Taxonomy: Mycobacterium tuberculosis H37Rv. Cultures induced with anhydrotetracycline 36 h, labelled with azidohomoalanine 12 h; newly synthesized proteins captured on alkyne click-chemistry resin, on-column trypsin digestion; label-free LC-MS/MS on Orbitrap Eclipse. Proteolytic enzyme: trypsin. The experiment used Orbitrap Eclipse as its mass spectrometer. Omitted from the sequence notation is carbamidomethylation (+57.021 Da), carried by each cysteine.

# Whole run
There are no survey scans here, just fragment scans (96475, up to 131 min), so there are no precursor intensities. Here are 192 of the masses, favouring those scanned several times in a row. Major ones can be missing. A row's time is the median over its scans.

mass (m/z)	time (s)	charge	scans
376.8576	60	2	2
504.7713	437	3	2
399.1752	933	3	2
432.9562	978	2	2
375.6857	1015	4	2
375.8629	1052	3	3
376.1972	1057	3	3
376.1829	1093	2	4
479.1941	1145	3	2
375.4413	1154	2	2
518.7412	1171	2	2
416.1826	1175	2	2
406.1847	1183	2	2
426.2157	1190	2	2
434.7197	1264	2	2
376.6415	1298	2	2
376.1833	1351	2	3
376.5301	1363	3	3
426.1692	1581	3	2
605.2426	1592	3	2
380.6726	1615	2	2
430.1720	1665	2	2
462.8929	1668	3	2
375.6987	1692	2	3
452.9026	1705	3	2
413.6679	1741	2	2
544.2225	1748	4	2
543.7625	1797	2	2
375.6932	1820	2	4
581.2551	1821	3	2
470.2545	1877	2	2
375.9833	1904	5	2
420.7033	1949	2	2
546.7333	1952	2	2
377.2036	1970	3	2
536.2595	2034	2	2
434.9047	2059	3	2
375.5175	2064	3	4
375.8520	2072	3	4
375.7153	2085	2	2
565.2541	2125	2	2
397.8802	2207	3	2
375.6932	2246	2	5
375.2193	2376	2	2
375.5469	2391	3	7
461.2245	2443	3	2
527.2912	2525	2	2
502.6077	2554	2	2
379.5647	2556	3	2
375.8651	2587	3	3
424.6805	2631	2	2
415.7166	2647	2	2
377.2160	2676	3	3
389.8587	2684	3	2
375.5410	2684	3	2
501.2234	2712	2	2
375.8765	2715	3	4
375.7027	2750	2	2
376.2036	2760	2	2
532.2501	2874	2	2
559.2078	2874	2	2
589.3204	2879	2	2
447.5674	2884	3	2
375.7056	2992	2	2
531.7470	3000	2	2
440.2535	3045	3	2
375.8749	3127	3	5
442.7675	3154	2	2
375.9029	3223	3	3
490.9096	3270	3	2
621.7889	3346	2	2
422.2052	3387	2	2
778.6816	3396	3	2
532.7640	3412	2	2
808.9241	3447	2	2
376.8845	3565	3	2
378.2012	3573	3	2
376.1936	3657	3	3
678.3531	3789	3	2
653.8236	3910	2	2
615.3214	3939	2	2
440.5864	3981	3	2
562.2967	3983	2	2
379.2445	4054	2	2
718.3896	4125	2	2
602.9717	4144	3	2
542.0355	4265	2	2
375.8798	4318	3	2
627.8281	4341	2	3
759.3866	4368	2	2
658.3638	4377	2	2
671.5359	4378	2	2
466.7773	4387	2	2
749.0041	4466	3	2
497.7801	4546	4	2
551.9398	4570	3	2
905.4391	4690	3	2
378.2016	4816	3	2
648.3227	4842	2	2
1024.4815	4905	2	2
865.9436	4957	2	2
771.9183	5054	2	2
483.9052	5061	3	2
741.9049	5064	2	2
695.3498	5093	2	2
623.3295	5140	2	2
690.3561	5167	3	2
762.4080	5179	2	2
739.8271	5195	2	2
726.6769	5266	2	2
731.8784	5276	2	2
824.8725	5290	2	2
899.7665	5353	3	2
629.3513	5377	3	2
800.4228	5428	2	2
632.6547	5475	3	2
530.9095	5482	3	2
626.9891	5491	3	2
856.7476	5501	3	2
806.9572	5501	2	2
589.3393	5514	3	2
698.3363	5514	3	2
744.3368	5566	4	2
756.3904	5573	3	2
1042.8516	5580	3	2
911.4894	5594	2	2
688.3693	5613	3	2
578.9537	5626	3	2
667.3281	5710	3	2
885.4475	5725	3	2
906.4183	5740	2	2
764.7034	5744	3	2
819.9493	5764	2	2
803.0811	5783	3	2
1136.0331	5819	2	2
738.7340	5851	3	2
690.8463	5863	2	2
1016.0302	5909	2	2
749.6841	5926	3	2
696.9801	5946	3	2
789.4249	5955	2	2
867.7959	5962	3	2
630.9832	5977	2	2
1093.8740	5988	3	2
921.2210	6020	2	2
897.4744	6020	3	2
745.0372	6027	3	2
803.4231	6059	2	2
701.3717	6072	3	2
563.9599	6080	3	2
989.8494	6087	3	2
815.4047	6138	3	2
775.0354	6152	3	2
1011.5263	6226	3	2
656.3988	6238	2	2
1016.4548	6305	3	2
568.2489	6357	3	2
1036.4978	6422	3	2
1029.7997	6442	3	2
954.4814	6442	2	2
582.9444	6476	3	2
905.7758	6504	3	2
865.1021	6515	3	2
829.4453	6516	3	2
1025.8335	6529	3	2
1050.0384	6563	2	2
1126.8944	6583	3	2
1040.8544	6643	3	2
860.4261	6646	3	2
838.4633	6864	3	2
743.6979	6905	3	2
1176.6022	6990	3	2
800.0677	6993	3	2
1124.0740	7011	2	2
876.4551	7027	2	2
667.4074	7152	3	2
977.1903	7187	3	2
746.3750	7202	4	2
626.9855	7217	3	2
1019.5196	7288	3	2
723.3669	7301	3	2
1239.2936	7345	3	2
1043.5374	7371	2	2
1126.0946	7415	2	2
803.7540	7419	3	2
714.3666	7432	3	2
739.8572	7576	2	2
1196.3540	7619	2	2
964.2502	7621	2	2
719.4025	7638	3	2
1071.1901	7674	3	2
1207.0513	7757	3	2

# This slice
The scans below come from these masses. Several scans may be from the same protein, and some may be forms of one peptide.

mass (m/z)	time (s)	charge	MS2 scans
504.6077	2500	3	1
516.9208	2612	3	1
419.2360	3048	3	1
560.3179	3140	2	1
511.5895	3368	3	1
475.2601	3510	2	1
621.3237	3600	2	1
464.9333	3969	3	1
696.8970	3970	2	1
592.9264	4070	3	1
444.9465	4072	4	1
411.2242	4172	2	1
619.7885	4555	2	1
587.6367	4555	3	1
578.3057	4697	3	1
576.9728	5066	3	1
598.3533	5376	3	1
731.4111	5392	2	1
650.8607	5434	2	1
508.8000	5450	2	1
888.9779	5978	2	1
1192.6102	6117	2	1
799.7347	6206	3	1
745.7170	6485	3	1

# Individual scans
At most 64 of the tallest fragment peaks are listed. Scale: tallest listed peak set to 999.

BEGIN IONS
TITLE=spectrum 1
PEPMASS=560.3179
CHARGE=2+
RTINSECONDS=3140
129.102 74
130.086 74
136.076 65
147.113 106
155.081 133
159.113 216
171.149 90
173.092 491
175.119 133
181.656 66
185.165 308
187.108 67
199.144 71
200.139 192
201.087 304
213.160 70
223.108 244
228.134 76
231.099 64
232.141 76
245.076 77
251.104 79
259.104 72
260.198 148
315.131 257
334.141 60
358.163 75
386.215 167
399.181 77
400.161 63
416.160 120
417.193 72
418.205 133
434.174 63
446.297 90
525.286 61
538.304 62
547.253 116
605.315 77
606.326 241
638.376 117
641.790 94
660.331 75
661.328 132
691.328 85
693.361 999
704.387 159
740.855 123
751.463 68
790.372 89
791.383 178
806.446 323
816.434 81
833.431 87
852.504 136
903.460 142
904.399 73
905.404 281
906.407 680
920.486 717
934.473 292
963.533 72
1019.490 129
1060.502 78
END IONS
Annotated peaks:
175.119	y1 +R
232.141	y2 +G
386.215	y4 +PG
251.104	b2 +SY
525.286	y5-NH3
638.376	y6-NH3
751.463	y7-NH3
852.504	y8-NH3
334.141	b3-H2O
223.108	a2
136.076	imm(Y)
Sequences that fit: {"SYTLLRPGGR": "90%"}
Protein: Possible oxidoreductase FadB5 (fadB5, O07721)
Apparently also in the isolation window: AENLSCSVIK (2+), giving y1 147.113, b2 201.087, y2 260.198, b3 315.131, y4 446.297, y5 606.326, y6 693.361, y7 806.446, y8 920.486

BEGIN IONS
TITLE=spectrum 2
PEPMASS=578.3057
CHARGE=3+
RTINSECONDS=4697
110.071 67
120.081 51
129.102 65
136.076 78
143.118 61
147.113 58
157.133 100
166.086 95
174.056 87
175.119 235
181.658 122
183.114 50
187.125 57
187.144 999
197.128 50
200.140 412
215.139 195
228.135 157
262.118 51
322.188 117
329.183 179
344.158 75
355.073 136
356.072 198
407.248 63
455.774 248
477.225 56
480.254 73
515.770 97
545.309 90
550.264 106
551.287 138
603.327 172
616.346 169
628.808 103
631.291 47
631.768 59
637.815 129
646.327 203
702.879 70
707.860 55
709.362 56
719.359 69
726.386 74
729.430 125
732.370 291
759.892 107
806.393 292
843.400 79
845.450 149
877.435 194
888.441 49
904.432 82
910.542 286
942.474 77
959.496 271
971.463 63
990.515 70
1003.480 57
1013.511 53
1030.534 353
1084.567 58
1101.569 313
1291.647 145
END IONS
Annotated peaks:
175.119	y1 +R
603.327	y5
732.370	y6 +E
845.450	y7 +L
959.496	y8 +N
480.254	y8++
1030.534	y9 +A
515.770	y9++
1101.569	y10 +A
551.287	y10++
1291.647	y11 +W(kyn)
646.327	y11++
702.879	y12++ +I
759.892	y13++ +N
215.139	b2 +TL
329.183	b3 +N
942.474	y8-NH3
1013.511	y9-NH3
637.815	y11-NH3++
197.128	b2-H2O
187.144	a2
200.140	internal LN-CO
228.135	internal LN
Sequences that fit: {"TLNIW(kyn)AANLEANKDR": "90%"}
Protein: S-adenosylmethionine-dependent methyltransferase UmaA (umaA, Q6MX39)

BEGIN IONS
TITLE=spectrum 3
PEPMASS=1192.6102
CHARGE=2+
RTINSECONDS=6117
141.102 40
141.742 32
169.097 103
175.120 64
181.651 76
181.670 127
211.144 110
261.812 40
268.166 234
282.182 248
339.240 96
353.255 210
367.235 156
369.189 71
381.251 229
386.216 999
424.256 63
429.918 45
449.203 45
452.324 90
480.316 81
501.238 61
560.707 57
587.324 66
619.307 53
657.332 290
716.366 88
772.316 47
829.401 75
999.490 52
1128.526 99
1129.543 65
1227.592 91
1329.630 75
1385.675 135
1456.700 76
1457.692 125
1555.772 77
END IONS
Annotated peaks:
175.120	y1 +R
386.216	y3 +PN
501.238	y4 +D
657.332	y6 +GV
999.490	y10
1128.526	y11 +E
1227.592	y12 +V
1385.675	y14 +GT
1456.700	y15 +A
1555.772	y16 +V
211.144	b2 +LP
282.182	b3 +A
381.251	b4 +V
480.316	b5 +V
369.189	y3-NH3
353.255	a4
452.324	a5
141.102	internal PA-CO
169.097	internal PA
268.166	internal PAV
367.235	internal PAVV
424.256	internal PAVVG
449.203	internal VGYE
1457.692	y15 M+1
Sequences that fit: {"LPAVVGYEVAGTVEAVGDGVDPNR": "99%"}
Protein: Possible oxidoreductase FadB5 (fadB5, O07721)

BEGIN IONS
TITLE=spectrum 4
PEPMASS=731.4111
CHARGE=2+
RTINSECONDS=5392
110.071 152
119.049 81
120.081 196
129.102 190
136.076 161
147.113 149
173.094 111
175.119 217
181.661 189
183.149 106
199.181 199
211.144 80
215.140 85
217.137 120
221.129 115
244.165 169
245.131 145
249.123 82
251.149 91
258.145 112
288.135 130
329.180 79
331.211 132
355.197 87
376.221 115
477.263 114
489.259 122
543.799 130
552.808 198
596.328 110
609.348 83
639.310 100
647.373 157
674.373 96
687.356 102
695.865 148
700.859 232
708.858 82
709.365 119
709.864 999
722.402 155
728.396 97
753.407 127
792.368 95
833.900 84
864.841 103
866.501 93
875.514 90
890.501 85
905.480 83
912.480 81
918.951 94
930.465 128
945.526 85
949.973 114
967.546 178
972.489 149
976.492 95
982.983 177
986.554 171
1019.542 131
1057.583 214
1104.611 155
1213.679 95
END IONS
Annotated peaks:
147.113	y1 +K
376.221	y3 +TQ
753.407	y6 +LTY
866.501	y7 +I
967.546	y8 +T
1104.611	y9 +H
552.808	y9++
609.348	y10++ +L
245.131	b2 +ML
596.328	b5 +LHT
543.799	b9++
129.102	y1-H2O
258.145	y2-NH3
477.263	b4-H2O
217.137	a2
722.402	p-H2O++
110.071	imm(H)
136.076	imm(Y)
Sequences that fit: {"MLLHTILTYTQK": "99%"}
Protein: S-adenosylmethionine-dependent methyltransferase UmaA (umaA, Q6MX39)

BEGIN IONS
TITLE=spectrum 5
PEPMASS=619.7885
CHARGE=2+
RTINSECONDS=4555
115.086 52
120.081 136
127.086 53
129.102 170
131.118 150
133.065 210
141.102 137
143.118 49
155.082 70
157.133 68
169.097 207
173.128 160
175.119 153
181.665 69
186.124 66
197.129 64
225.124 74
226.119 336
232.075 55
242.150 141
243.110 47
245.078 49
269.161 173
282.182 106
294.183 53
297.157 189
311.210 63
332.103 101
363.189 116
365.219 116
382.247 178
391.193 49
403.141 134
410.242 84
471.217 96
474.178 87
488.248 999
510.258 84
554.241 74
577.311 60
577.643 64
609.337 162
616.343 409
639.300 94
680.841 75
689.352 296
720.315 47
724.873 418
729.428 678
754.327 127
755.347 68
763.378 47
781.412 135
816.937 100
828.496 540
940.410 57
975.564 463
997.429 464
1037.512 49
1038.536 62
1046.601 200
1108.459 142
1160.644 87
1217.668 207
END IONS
Annotated peaks:
363.189	y3 +TDK
510.258	y4 +F
639.300	y5 +E
754.327	y6 +D
940.410	y7 +W
997.429	y8 +G
242.150	b2 +LQ
129.102	y1-H2O
1108.459	y9-NH3
554.241	y9-H2O++
225.124	b2-NH3
120.081	imm(F)
Sequences that fit: {"LQGWDEFTDK": "90%"}
Protein: S-adenosylmethionine-dependent methyltransferase UmaA (umaA, Q6MX39)
Apparently also in the isolation window: AGPALACGNAFVLKPSER (3+), giving y1 175.119, b3 226.119, b4 297.157, y3 391.193, b5 410.242, y4 488.248, y5 616.343, y6 729.428, y7 828.496, y8 975.564, y9 1046.601, y10 1160.644, y11 1217.668

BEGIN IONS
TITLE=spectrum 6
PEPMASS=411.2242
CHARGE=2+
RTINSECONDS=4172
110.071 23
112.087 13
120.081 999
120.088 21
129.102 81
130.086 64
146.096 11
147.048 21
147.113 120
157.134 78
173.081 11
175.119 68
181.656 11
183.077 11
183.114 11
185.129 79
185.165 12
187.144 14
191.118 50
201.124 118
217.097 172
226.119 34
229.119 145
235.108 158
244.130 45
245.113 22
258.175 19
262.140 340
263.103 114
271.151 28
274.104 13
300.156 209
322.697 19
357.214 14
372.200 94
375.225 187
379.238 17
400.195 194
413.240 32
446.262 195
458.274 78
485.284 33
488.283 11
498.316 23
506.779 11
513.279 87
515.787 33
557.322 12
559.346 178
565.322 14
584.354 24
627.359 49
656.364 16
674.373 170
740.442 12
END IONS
Annotated peaks:
147.113	y1 +K
262.140	y2 +D
375.225	y3 +L
446.262	y4 +A
559.346	y5 +L
674.373	y6 +D
263.103	b2 +FD
129.102	y1-H2O
130.086	y1-NH3
244.130	y2-H2O
245.113	y2-NH3
357.214	y3-H2O
656.364	y6-H2O
235.108	a2
157.134	internal LA-CO
185.129	internal LA
201.124	internal DL-CO
229.119	internal DL
300.156	internal DLA
413.240	internal DLAL
120.081	imm(F)
Sequences that fit: {"FDLALDK": "99%"}
Protein: S-adenosylmethionine-dependent methyltransferase UmaA (umaA, Q6MX39)

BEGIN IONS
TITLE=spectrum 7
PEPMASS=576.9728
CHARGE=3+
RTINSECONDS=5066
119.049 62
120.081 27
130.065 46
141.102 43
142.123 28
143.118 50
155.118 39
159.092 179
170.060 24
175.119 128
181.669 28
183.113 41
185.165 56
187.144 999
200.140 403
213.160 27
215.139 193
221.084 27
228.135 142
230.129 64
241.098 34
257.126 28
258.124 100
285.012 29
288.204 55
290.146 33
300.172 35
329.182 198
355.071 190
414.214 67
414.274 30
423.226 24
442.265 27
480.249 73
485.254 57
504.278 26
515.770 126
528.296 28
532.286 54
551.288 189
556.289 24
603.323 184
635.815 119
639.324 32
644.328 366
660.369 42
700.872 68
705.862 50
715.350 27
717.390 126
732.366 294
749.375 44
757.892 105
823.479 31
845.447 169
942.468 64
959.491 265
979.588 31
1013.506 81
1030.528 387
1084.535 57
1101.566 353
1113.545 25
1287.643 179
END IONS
Compared with scan 2, this peptide measures about 4.00 Da lighter. Shared peaks include that scan's y6, y7, y8, y8++, y9, y9++, y10 and y10++. Moved by the same mass, divided by the ion's charge: that scan's y11 to 1287.643, y11++ to 644.328, y12++ to 700.872, y13++ to 757.892.
Annotated peaks:
175.119	y1 +R
290.146	y2 +D
532.286	y4 +NK
603.323	y5 +A
732.366	y6 +E
845.447	y7 +L
423.226	y7++
959.491	y8 +N
480.249	y8++
1030.528	y9 +A
515.770	y9++
1101.566	y10 +A
551.288	y10++
1287.643	y11 +W
644.328	y11++
700.872	y12++ +I
757.892	y13++ +N
215.139	b2 +TL
329.182	b3 +N
442.265	b4 +I
942.468	y8-NH3
1013.506	y9-NH3
1084.535	y10-NH3
635.815	y11-NH3++
749.375	y13-NH3++
187.144	a2
414.274	a4
200.140	internal LN-CO
228.135	internal LN
230.129	internal WA-CO
257.126	internal AAN
258.124	internal WA
300.172	internal IW
414.214	internal NIW
485.254	internal NIWA
159.092	imm(W)
Sequences that fit: {"TLNIWAANLEANKDR": "99%"}
Protein: S-adenosylmethionine-dependent methyltransferase UmaA (umaA, Q6MX39)

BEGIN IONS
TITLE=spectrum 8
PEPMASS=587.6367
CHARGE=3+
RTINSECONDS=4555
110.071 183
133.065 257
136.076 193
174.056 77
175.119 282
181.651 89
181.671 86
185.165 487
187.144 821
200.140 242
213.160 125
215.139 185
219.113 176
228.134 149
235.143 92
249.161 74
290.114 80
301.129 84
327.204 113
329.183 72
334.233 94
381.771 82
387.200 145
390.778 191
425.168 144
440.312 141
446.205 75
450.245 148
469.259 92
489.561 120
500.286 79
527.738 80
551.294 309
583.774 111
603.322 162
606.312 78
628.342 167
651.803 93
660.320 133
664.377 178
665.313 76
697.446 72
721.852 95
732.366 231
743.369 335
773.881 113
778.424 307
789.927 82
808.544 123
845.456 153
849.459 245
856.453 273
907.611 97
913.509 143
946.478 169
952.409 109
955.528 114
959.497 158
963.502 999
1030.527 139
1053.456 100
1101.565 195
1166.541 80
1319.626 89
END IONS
Compared with scan 7, the neutral mass is about 31.99 Da heavier. Shared peaks include scan 7's y1, y5, y6, y7, y8, y9, y10 and y10++. Shifted by that mass, divided by the ion's charge: scan 7's y11 to 1319.626, y11++ to 660.320, y13++ to 773.881.
Annotated peaks:
175.119	y1 +R
603.322	y5
732.366	y6 +E
845.456	y7 +L
959.497	y8 +N
1030.527	y9 +A
1101.565	y10 +A
551.294	y10++
1319.626	y11 +W(diox)
660.320	y11++
773.881	y13++ +NI
215.139	b2 +TL
329.183	b3 +N
651.803	y11-NH3++
187.144	a2
446.205	internal NIW(diox)
Sequences that fit: {"TLNIW(diox)AANLEANKDR": "90%"}
Protein: S-adenosylmethionine-dependent methyltransferase UmaA (umaA, Q6MX39)

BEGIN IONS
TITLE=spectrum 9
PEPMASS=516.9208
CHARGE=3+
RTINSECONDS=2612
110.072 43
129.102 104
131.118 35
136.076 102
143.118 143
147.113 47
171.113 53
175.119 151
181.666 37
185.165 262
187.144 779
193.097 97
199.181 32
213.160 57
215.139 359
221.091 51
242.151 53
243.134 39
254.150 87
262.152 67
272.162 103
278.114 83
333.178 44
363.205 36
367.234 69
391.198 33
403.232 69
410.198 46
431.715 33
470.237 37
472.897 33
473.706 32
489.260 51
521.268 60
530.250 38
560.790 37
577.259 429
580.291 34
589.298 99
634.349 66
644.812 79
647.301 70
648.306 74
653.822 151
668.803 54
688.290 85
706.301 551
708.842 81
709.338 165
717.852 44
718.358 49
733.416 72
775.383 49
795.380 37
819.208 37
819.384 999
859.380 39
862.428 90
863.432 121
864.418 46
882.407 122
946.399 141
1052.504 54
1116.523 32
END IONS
Annotated peaks:
147.113	y1 +K
333.178	y3 +GE
470.237	y4 +H
859.380	y7 +NM(ox)Q
946.399	y8 +S
473.706	y8++
530.250	y9++ +I
1116.523	y10 +G
668.803	y12++ +GY
213.160	b2 +LV
129.102	y1-H2O
580.291	y5-H2O
795.380	y7-CH4SO
882.407	y8-CH4SO
709.338	y13-H2O++
185.165	a2
110.072	imm(H)
136.076	imm(Y)
Sequences that fit: {"LVGYGISNM(ox)QHGEK": "99%"}
Protein: Possible oxidoreductase FadB5 (fadB5, O07721)
Apparently also in the isolation window: TLLEGEESR (2+), giving y1 175.119, b2 215.139, y2 262.152, y3 391.198, y5 577.259, y6 706.301, y7 819.384

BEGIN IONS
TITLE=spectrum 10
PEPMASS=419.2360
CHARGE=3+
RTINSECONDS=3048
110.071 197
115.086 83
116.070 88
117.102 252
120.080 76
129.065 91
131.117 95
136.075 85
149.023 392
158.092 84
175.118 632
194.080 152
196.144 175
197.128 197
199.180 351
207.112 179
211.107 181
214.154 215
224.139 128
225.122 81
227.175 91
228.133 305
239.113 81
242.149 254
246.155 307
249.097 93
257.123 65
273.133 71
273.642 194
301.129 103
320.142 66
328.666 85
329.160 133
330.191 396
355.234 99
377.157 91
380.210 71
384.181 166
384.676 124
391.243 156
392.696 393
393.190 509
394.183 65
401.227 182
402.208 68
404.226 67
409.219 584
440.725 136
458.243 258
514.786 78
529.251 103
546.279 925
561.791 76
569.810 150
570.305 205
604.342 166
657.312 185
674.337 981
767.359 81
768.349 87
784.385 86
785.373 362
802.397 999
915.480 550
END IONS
Annotated peaks:
175.118	y1 +R
246.155	y2 +A
409.219	y3 +Y
546.279	y4 +H
273.642	y4++
674.337	y5 +Q
802.397	y6 +Q
915.480	y7 +L
458.243	y7++
514.786	y8++ +L
228.133	b2 +VQ
158.092	y1-NH3
529.251	y4-NH3
657.312	y5-NH3
329.160	y5-NH3++
785.373	y6-NH3
393.190	y6-NH3++
570.305	y9-NH3++
211.107	b2-NH3
199.180	internal LL-CO
214.154	internal QL-CO
227.175	internal LL
242.149	internal QL
257.123	internal QQ
273.133	internal HY-CO
301.129	internal HY
355.234	internal QLL
394.183	internal QQH
110.071	imm(H)
136.075	imm(Y)
Sequences that fit: {"VQLLQQHYAR": "99%"}
Protein: S-adenosylmethionine-dependent methyltransferase UmaA (umaA, Q6MX39) (or a close relative)

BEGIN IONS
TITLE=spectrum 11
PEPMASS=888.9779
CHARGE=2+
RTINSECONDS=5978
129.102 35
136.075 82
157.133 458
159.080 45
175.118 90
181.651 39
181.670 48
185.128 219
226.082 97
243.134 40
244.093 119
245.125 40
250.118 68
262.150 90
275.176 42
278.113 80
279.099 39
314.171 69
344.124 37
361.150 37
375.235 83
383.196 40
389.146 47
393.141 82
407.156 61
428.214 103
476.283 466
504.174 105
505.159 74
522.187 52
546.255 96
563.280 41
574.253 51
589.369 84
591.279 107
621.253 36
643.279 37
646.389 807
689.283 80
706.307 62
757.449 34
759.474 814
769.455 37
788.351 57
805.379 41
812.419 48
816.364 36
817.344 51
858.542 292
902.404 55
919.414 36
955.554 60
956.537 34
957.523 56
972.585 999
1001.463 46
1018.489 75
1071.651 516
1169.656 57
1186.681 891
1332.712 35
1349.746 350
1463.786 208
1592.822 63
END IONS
Annotated peaks:
175.118	y1 +R
262.150	y2 +S
375.235	y3 +L
476.283	y4 +T
589.369	y5 +I
646.389	y6 +G
759.474	y7 +I
858.542	y8 +V
972.585	y9 +N
1071.651	y10 +V
1186.681	y11 +D
1349.746	y12 +Y
1463.786	y13 +N
1592.822	y14 +E
185.128	b2 +AI
314.171	b3 +E
428.214	b4 +N
591.279	b5 +Y
706.307	b6 +D
805.379	b7 +V
919.414	b8 +N
1018.489	b9 +V
245.125	y2-NH3
955.554	y9-NH3
1169.656	y11-NH3
1332.712	y12-NH3
574.253	b5-NH3
689.283	b6-NH3
788.351	b7-NH3
1001.463	b9-NH3
157.133	a2
563.280	a5
226.082	internal EN-H2O
243.134	internal IE
244.093	internal EN
250.118	internal NY-CO
278.113	internal NY
279.099	internal YD
389.146	internal ENY-H2O
393.141	internal NYD
407.156	internal ENY
522.187	internal ENYD
136.075	imm(Y)
Sequences that fit: {"AIENYDVNVIGITLSR": "99%"}
Protein: S-adenosylmethionine-dependent methyltransferase UmaA (umaA, Q6MX39)

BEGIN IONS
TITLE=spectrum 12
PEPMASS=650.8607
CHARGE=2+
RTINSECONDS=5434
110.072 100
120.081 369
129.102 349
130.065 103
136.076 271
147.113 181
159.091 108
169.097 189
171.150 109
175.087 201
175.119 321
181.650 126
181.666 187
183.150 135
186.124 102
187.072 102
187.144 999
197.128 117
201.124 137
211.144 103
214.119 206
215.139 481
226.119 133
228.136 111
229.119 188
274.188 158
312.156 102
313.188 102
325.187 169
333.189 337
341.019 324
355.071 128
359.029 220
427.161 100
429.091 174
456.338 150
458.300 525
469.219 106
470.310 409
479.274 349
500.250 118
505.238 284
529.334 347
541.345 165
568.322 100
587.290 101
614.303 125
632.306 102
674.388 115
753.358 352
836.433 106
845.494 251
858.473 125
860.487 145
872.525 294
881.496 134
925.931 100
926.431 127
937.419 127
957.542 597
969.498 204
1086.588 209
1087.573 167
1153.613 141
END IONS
Annotated peaks:
147.113	y1 +K
458.300	y4 +PLT
529.334	y5 +A
860.487	y7 +W(diox)I
957.542	y8 +P
479.274	y8++
1086.588	y9 +E
215.139	b2 +TL
129.102	y1-H2O
197.128	b2-H2O
187.144	a2
500.250	internal PW(diox)IA
159.091	imm(W)
Sequences that fit: {"TLEPW(diox)IAPLTK": "90%"}
Protein: Possible oxidoreductase FadB5 (fadB5, O07721)

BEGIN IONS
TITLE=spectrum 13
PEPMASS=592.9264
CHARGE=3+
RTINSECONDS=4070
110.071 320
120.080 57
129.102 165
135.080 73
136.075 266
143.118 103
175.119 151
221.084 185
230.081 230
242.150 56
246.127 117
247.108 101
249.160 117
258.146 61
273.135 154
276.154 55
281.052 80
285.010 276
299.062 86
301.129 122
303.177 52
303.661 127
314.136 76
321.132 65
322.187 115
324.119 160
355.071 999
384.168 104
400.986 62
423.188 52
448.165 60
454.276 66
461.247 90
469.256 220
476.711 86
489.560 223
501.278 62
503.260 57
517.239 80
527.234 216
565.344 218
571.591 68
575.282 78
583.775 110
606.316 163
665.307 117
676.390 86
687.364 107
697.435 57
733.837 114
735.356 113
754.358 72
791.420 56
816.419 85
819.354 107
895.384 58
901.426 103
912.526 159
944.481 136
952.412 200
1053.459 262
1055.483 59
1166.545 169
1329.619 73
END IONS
Annotated peaks:
175.119	y1 +R
322.187	y2 +F
469.256	y3 +F
606.316	y4 +H
303.661	y4++
735.356	y5 +E
895.384	y6 +C
952.412	y7 +G
476.711	y7++
1053.459	y8 +T
527.234	y8++
1166.545	y9 +L
583.775	y9++
1329.619	y10 +Y
665.307	y10++
733.837	y11++ +H
489.560	y11+++
448.165	b3 +YM(ox)H
247.108	b2-CH4SO
384.168	b3-CH4SO
571.591	p-CH4SO+++
110.071	imm(H)
120.080	imm(F)
136.075	imm(Y)
Sequences that fit: {"YM(ox)HYLTGCEHFFR": "99%"}
Protein: S-adenosylmethionine-dependent methyltransferase UmaA (umaA, Q6MX39)

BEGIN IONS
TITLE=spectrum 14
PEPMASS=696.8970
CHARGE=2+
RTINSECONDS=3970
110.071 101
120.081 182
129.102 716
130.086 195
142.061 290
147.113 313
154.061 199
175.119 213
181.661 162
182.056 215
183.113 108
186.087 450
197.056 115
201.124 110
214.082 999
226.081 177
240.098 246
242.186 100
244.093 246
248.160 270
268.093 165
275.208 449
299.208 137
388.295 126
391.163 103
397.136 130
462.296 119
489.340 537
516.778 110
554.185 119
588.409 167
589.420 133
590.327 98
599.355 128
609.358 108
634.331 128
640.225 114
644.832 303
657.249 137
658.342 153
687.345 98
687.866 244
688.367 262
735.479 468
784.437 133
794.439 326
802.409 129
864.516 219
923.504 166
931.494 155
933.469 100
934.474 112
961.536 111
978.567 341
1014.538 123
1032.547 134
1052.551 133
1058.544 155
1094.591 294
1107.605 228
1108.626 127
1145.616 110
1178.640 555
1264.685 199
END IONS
Annotated peaks:
147.113	y1 +K
248.160	y2 +T
462.296	y4 +TL
609.358	y5 +F
794.439	y7 +GQ
1094.591	y10 +SNV
1264.685	y12 +GI
299.208	b3 +KGI
599.355	b6 +SNV
784.437	b8 +GQ
931.494	b9 +F
1032.547	b10 +T
516.778	b10++
1145.616	b11 +L
129.102	y1-H2O
130.086	y1-NH3
1014.538	b10-H2O
120.081	imm(F)
Sequences that fit: {"KGISNVGQFTLTK": "99%"}
Protein: S-adenosylmethionine-dependent methyltransferase UmaA (umaA, Q6MX39)

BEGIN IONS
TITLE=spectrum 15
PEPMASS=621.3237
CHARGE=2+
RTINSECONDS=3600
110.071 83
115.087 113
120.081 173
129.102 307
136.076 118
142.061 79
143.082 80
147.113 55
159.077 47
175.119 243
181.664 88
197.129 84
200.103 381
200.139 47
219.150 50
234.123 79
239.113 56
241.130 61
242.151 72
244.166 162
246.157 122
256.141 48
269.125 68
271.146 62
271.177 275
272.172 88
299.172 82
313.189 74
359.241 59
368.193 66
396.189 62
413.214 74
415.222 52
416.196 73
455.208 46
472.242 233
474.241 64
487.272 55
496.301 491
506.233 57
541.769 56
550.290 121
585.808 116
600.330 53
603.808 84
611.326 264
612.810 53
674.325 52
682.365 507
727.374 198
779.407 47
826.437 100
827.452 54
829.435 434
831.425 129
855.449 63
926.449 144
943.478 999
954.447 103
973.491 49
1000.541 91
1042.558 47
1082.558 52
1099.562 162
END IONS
Annotated peaks:
175.119	y1 +R
246.157	y2 +A
359.241	y3 +L
496.301	y4 +H
611.326	y5 +D
682.365	y6 +A
829.435	y7 +F
415.222	y7++
943.478	y8 +N
472.242	y8++
1099.562	y10 +GV
550.290	y10++
585.808	y11++ +A
143.082	b2 +AA
200.103	b3 +G
299.172	b4 +V
413.214	b5 +N
926.449	y8-NH3
541.769	y10-NH3++
396.189	b5-NH3
115.087	a2
271.177	a4
612.810	p-NH3++
110.071	imm(H)
120.081	imm(F)
Sequences that fit: {"AAGVNFADHLAR": "99%"}
Protein: Possible oxidoreductase FadB5 (fadB5, O07721)

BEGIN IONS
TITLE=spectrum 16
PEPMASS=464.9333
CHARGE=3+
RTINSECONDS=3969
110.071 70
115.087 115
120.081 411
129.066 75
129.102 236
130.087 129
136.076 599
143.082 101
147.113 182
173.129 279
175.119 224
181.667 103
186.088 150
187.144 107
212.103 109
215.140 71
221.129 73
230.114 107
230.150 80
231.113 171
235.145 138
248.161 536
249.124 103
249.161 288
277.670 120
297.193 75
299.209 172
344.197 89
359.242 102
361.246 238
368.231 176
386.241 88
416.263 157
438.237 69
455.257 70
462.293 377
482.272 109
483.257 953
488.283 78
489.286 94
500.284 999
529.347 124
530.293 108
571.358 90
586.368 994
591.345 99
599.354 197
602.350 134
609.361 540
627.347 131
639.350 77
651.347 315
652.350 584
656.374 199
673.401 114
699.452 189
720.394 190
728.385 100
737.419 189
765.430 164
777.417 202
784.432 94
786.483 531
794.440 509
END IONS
The same neutral mass as scan 14, in a different charge state and at about the same time. Shared peaks include scan 14's b3, b6, b8, y1, y2, y4, y5 and y7.
Annotated peaks:
147.113	y1 +K
248.161	y2 +T
361.246	y3 +L
462.293	y4 +T
609.361	y5 +F
737.419	y6 +Q
794.440	y7 +G
299.209	b3 +KGI
386.241	b4 +S
500.284	b5 +N
599.354	b6 +V
656.374	b7 +G
784.432	b8 +Q
129.102	y1-H2O
130.087	y1-NH3
230.150	y2-H2O
591.345	y5-H2O
720.394	y6-NH3
777.417	y7-NH3
368.231	b4-H2O
482.272	b5-H2O
483.257	b5-NH3
639.350	b7-NH3
571.358	a6
186.088	internal GQ
187.144	internal TL-CO
215.140	internal TL
221.129	internal FT-CO
231.113	internal FT-H2O
249.124	internal FT
120.081	imm(F)
Sequences that fit: {"KGISNVGQFTLTK": "99%"}
Protein: S-adenosylmethionine-dependent methyltransferase UmaA (umaA, Q6MX39)

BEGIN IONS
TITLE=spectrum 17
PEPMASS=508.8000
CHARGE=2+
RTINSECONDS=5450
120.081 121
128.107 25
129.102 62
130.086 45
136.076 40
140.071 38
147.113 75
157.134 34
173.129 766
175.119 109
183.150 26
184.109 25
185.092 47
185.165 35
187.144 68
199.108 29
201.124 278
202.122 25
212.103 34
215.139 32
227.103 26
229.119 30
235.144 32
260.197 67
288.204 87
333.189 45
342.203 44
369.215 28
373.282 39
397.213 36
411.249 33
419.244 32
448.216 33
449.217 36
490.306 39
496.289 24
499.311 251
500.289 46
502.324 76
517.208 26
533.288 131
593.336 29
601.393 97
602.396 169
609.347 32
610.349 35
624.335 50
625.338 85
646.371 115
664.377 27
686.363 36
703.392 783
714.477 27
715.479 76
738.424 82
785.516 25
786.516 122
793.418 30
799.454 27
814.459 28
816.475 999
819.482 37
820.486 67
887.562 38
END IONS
Annotated peaks:
175.119	y1 +R
288.204	y2 +L
419.244	y3 +M
533.288	y4 +N
646.371	y5 +L
703.392	y6 +G
816.475	y7 +I
201.124	b2 +TV
686.363	y6-NH3
799.454	y7-NH3
173.129	a2
500.289	p-NH3++
Sequences that fit: {"TVIGLNMLR": "99%"}
Protein: Possible oxidoreductase FadB5 (fadB5, O07721)
Apparently also in the isolation window: QTALVELLK (2+), giving y1 147.113, y2 260.197, y3 373.282, y4 502.324, y5 601.393, y6 714.477, y7 785.516

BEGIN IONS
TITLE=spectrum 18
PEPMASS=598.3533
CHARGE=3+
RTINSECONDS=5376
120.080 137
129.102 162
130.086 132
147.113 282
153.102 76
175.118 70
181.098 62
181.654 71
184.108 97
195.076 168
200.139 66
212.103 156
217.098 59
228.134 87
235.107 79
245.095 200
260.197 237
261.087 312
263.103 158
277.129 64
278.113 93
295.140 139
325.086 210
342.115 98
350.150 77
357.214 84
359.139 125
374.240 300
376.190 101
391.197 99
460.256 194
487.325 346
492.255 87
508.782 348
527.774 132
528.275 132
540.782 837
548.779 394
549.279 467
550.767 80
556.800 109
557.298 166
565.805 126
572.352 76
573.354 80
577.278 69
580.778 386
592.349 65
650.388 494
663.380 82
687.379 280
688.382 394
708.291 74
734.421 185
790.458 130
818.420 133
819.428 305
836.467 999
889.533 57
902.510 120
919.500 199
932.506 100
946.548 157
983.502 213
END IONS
Annotated peaks:
147.113	y1 +K
592.349	y5
663.380	y6 +A
734.421	y7 +A
790.458	b9
889.533	b10 +V
946.548	b11 +G
129.102	y1-H2O
130.086	y1-NH3
200.139	y2-H2O
120.080	imm(F)
Sequences that fit: {"VLIHAAAGGVGIAAVQFAK": "90%"}
Protein: Possible oxidoreductase FadB5 (fadB5, O07721)
Apparently also in the isolation window: NPM(ox)WYLNLK (2+), giving b2 212.103, y2 260.197, b3 359.139, y3 374.240, y4 487.325, y5 650.388, y6 836.467, y7 983.502

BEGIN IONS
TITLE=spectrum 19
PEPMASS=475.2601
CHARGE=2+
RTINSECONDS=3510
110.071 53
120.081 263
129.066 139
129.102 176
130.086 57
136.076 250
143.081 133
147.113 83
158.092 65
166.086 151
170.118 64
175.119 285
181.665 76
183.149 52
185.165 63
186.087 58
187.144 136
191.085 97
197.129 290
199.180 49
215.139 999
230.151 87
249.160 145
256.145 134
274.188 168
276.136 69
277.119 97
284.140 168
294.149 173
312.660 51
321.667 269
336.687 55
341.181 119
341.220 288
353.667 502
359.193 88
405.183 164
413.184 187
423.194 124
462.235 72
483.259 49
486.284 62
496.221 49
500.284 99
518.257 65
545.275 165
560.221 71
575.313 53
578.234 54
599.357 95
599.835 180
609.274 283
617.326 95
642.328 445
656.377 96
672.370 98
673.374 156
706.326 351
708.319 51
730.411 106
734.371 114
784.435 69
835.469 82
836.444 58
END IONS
Compared with scan 16, the neutral mass is about 443.27 Da lighter. Recurring here: scan 16's b5, b6, b7 and b8. Shifted by that mass: that scan's y5 to 166.086 (y1 here), y6 to 294.149 (y2 here).
Annotated peaks:
166.086	y1 +F
294.149	y2 +Q
500.284	b5
599.357	b6 +V
656.377	b7 +G
784.435	b8 +Q
276.136	y2-H2O
277.119	y2-NH3
483.259	b5-NH3
120.081	imm(F)
Sequences that fit: {"KGISNVGQF": "70%"}
Protein: S-adenosylmethionine-dependent methyltransferase UmaA (umaA, Q6MX39), if the peptide is right

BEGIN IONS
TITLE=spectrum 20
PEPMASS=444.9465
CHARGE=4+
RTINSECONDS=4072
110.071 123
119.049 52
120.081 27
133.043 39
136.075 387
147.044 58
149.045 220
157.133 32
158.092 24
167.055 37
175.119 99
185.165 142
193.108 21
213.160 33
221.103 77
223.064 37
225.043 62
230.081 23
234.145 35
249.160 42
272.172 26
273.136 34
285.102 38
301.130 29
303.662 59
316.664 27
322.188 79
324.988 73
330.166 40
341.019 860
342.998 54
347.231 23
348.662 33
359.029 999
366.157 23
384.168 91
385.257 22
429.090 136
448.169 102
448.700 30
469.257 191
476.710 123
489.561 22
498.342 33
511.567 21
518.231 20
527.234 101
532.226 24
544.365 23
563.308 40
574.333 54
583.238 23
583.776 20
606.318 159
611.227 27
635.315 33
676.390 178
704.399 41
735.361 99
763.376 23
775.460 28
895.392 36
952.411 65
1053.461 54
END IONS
The same neutral mass as scan 13, in a different charge state and at about the same time. The peaks in common include scan 13's y5, y6, y7, y7++, y8, y8++, y9++ and y11+++.
Annotated peaks:
175.119	y1 +R
322.188	y2 +F
469.257	y3 +F
606.318	y4 +H
303.662	y4++
735.361	y5 +E
895.392	y6 +C
952.411	y7 +G
476.710	y7++
1053.461	y8 +T
527.234	y8++
583.776	y9++ +L
489.561	y11+++ +HY
448.169	b3 +YM(ox)H
611.227	b4 +Y
158.092	y1-NH3
518.231	y8-H2O++
384.168	b3-CH4SO
583.238	a4
110.071	imm(H)
120.081	imm(F)
133.043	imm(C(cam))
136.075	imm(Y)
Sequences that fit: {"YM(ox)HYLTGCEHFFR": "99%"}
Protein: S-adenosylmethionine-dependent methyltransferase UmaA (umaA, Q6MX39)
Apparently also in the isolation window: LVLTDLSK (2+), giving b2 213.160, y2 234.145, y3 347.231, y5 563.308, y6 676.390, y7 775.460

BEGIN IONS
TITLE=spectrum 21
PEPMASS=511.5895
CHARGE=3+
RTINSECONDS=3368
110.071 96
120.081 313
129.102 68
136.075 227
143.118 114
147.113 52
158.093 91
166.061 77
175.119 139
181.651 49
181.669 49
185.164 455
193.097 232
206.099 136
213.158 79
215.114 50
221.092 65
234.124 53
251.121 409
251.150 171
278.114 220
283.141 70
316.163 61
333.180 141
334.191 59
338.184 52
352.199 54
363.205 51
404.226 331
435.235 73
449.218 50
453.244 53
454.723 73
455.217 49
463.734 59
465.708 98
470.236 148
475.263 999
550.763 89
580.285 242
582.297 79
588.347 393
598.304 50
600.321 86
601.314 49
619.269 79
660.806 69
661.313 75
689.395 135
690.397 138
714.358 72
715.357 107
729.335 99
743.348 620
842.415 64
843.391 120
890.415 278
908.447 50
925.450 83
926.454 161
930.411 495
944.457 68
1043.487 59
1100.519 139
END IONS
Relative to scan 9, the neutral mass is about 15.99 Da lighter. Recurring here: that scan's b2, y1, y3 and y4. Shifted by that mass, divided by the ion's charge: scan 9's y7 to 843.391, y8 to 930.411, y8++ to 465.708, y10 to 1100.519, y12++ to 660.806.
Annotated peaks:
147.113	y1 +K
333.180	y3 +GE
470.236	y4 +H
598.304	y5 +Q
729.335	y6 +M
843.391	y7 +N
930.411	y8 +S
465.708	y8++
1043.487	y9 +I
1100.519	y10 +G
550.763	y10++
660.806	y12++ +GY
213.158	b2 +LV
129.102	y1-H2O
580.285	y5-H2O
185.164	a2
278.114	internal GYG
110.071	imm(H)
136.075	imm(Y)
661.313	y12++ M+1
Sequences that fit: {"LVGYGISNMQHGEK": "99%"}
Protein: Possible oxidoreductase FadB5 (fadB5, O07721)
Apparently also in the isolation window: IHTTFNQTIAATGR (3+), giving y1 175.119, b2 251.150, b3 352.199, y4 404.226, b4 453.244, y5 475.263, y6 588.347, y7 689.395, b6 714.358, b7 842.415

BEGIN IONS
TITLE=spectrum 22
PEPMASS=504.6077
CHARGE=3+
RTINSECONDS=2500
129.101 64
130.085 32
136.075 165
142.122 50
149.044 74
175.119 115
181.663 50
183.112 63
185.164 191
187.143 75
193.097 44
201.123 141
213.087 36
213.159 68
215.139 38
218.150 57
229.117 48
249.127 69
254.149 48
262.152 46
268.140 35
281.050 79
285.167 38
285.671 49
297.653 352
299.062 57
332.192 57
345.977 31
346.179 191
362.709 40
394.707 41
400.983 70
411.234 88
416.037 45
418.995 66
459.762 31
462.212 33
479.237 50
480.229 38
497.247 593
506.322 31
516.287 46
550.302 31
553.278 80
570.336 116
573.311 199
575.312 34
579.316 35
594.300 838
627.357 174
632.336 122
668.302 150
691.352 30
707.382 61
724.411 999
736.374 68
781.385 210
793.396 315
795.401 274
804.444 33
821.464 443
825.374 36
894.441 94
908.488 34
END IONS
Annotated peaks:
175.119	y1 +R
570.336	y5
285.671	y5++
627.357	y6 +G
724.411	y7 +P
362.709	y7++
821.464	y8 +P
411.234	y8++
459.762	y9++ +P
285.167	b2 +QR
497.247	b4 +PD
249.127	b4++
594.300	b5 +P
297.653	b5++
691.352	b6 +P
346.179	b6++
394.707	b7++ +P
707.382	y7-NH3
804.444	y8-NH3
268.140	b2-NH3
479.237	b4-H2O
213.087	internal PD
550.302	internal PGPGQL
Sequences that fit: {"QRPDPPPPGPGQLR": "99%"}
Protein: Possible oxidoreductase FadB5 (fadB5, O07721)
Apparently also in the isolation window: VLYGGSVNAK (2+), giving b2 213.159, y2 218.150, y3 332.192, y6 575.312, y7 632.336, y8 795.401, y9 908.488

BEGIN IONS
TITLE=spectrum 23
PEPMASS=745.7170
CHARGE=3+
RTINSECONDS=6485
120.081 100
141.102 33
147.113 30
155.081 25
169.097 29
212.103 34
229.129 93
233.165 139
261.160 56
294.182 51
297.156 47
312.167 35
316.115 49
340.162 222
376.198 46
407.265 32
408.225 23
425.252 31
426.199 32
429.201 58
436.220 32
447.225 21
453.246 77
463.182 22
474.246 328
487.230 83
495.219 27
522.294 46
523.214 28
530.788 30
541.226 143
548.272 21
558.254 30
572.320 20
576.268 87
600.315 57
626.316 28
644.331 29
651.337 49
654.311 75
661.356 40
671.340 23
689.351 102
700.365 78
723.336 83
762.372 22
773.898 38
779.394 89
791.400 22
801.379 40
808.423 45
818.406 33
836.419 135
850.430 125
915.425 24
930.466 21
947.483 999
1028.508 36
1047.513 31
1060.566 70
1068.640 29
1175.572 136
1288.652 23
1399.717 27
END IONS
Annotated peaks:
147.113	y1 +K
294.182	y2 +F
407.265	y3 +I
522.294	y4 +D
651.337	y5 +E
779.394	y6 +Q
850.430	y7 +A
947.483	y8 +P
474.246	y8++
1060.566	y9 +L
530.788	y9++
1399.717	y13
700.365	y13++
773.898	y14++ +F
261.160	b2 +FI
447.225	b4 +GE
576.268	b5 +E
689.351	b6 +I
836.419	b7 +F
1047.513	b10 +PGG
1175.572	b11 +Q
1288.652	b12 +L
762.372	y6-NH3
558.254	b5-H2O
671.340	b6-H2O
818.406	b7-H2O
233.165	a2
548.272	a5
661.356	a6
808.423	a7
141.102	internal PA-CO
155.081	internal PG
169.097	internal PA
212.103	internal PGG
297.156	internal PAQ
316.115	internal GEE
340.162	internal PGGQ
426.199	internal PAQE
429.201	internal IGEE
453.246	internal PGGQL
541.226	internal PAQED
654.311	internal PAQEDI
120.081	imm(F)
Sequences that fit: {"FIGEEIFPGGQLPAQEDIFK": "99%"}
Protein: S-adenosylmethionine-dependent methyltransferase UmaA (umaA, Q6MX39)

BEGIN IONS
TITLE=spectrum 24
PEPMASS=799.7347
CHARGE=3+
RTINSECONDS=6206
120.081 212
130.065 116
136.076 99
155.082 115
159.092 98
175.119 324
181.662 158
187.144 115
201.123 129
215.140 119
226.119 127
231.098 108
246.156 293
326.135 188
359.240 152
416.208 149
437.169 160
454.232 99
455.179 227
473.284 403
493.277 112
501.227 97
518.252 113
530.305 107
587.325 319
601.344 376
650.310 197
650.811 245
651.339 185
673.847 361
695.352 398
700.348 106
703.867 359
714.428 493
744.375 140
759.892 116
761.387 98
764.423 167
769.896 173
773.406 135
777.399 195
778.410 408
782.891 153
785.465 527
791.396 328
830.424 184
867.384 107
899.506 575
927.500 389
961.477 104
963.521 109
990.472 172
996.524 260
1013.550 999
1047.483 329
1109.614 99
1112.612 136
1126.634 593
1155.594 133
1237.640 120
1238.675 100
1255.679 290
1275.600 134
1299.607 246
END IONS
Annotated peaks:
175.119	y1 +R
473.284	y4 +GLQ
530.305	y5 +G
587.325	y6 +G
773.406	y7 +W
830.424	y8 +G
990.472	y9 +C
1047.483	y10 +G
1275.600	y12 +DI
493.277	b4
703.867	b13++
159.092	imm(W)
Sequences that fit: {"LHLEPGM(ox)TLLDIGCGWGGGLQR with an M+1 precursor": "85%"}
Protein: S-adenosylmethionine-dependent methyltransferase UmaA (umaA, Q6MX39)

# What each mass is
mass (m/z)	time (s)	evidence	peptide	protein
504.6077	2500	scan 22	QRPDPPPPGPGQLR	fadB5
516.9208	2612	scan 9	LVGYGISNM(ox)QHGEK	fadB5
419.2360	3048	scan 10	VQLLQQHYAR	umaA (or a close relative)
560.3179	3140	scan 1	SYTLLRPGGR	fadB5
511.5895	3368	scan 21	LVGYGISNMQHGEK	fadB5
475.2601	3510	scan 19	KGISNVGQF (uncertain)	umaA, if the peptide is right
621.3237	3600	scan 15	AAGVNFADHLAR	fadB5
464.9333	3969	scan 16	KGISNVGQFTLTK	umaA
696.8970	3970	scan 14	KGISNVGQFTLTK	umaA
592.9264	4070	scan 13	YM(ox)HYLTGCEHFFR	umaA
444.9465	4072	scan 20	YM(ox)HYLTGCEHFFR	umaA
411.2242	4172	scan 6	FDLALDK	umaA
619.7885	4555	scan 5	LQGWDEFTDK	umaA
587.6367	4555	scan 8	TLNIW(diox)AANLEANKDR	umaA
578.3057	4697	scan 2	TLNIW(kyn)AANLEANKDR	umaA
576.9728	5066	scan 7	TLNIWAANLEANKDR	umaA
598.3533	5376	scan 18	VLIHAAAGGVGIAAVQFAK	fadB5
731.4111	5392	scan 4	MLLHTILTYTQK	umaA
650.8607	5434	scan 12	TLEPW(diox)IAPLTK	fadB5
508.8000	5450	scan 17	TVIGLNMLR	fadB5
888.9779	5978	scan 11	AIENYDVNVIGITLSR	umaA
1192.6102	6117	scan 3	LPAVVGYEVAGTVEAVGDGVDPNR	fadB5
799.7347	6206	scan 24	LHLEPGM(ox)TLLDIGCGWGGGLQR with an M+1 precursor	umaA
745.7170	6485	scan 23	FIGEEIFPGGQLPAQEDIFK	umaA

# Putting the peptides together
- Scans 1, 3, 9, 12, 15, 17, 18, 21 and 22: 8 peptides of Possible oxidoreductase FadB5 (fadB5, O07721). These scans cover residues 19-32, 37-48, 58-81, 144-162, 218-241, 269-277 and 284-294 of its 334 residues.
- Scans 2, 4, 5, 6, 7, 8, 10, 11, 13, 14, 16, 20, 23 and 24: 10 peptides of S-adenosylmethionine-dependent methyltransferase UmaA (umaA, Q6MX39). These scans cover residues 52-96, 119-128, 163-174, 193-212, 224-248 and 261-286 of its 286 residues. 1 of the peptides could also come from a close relative. Scan 19 may belong here too.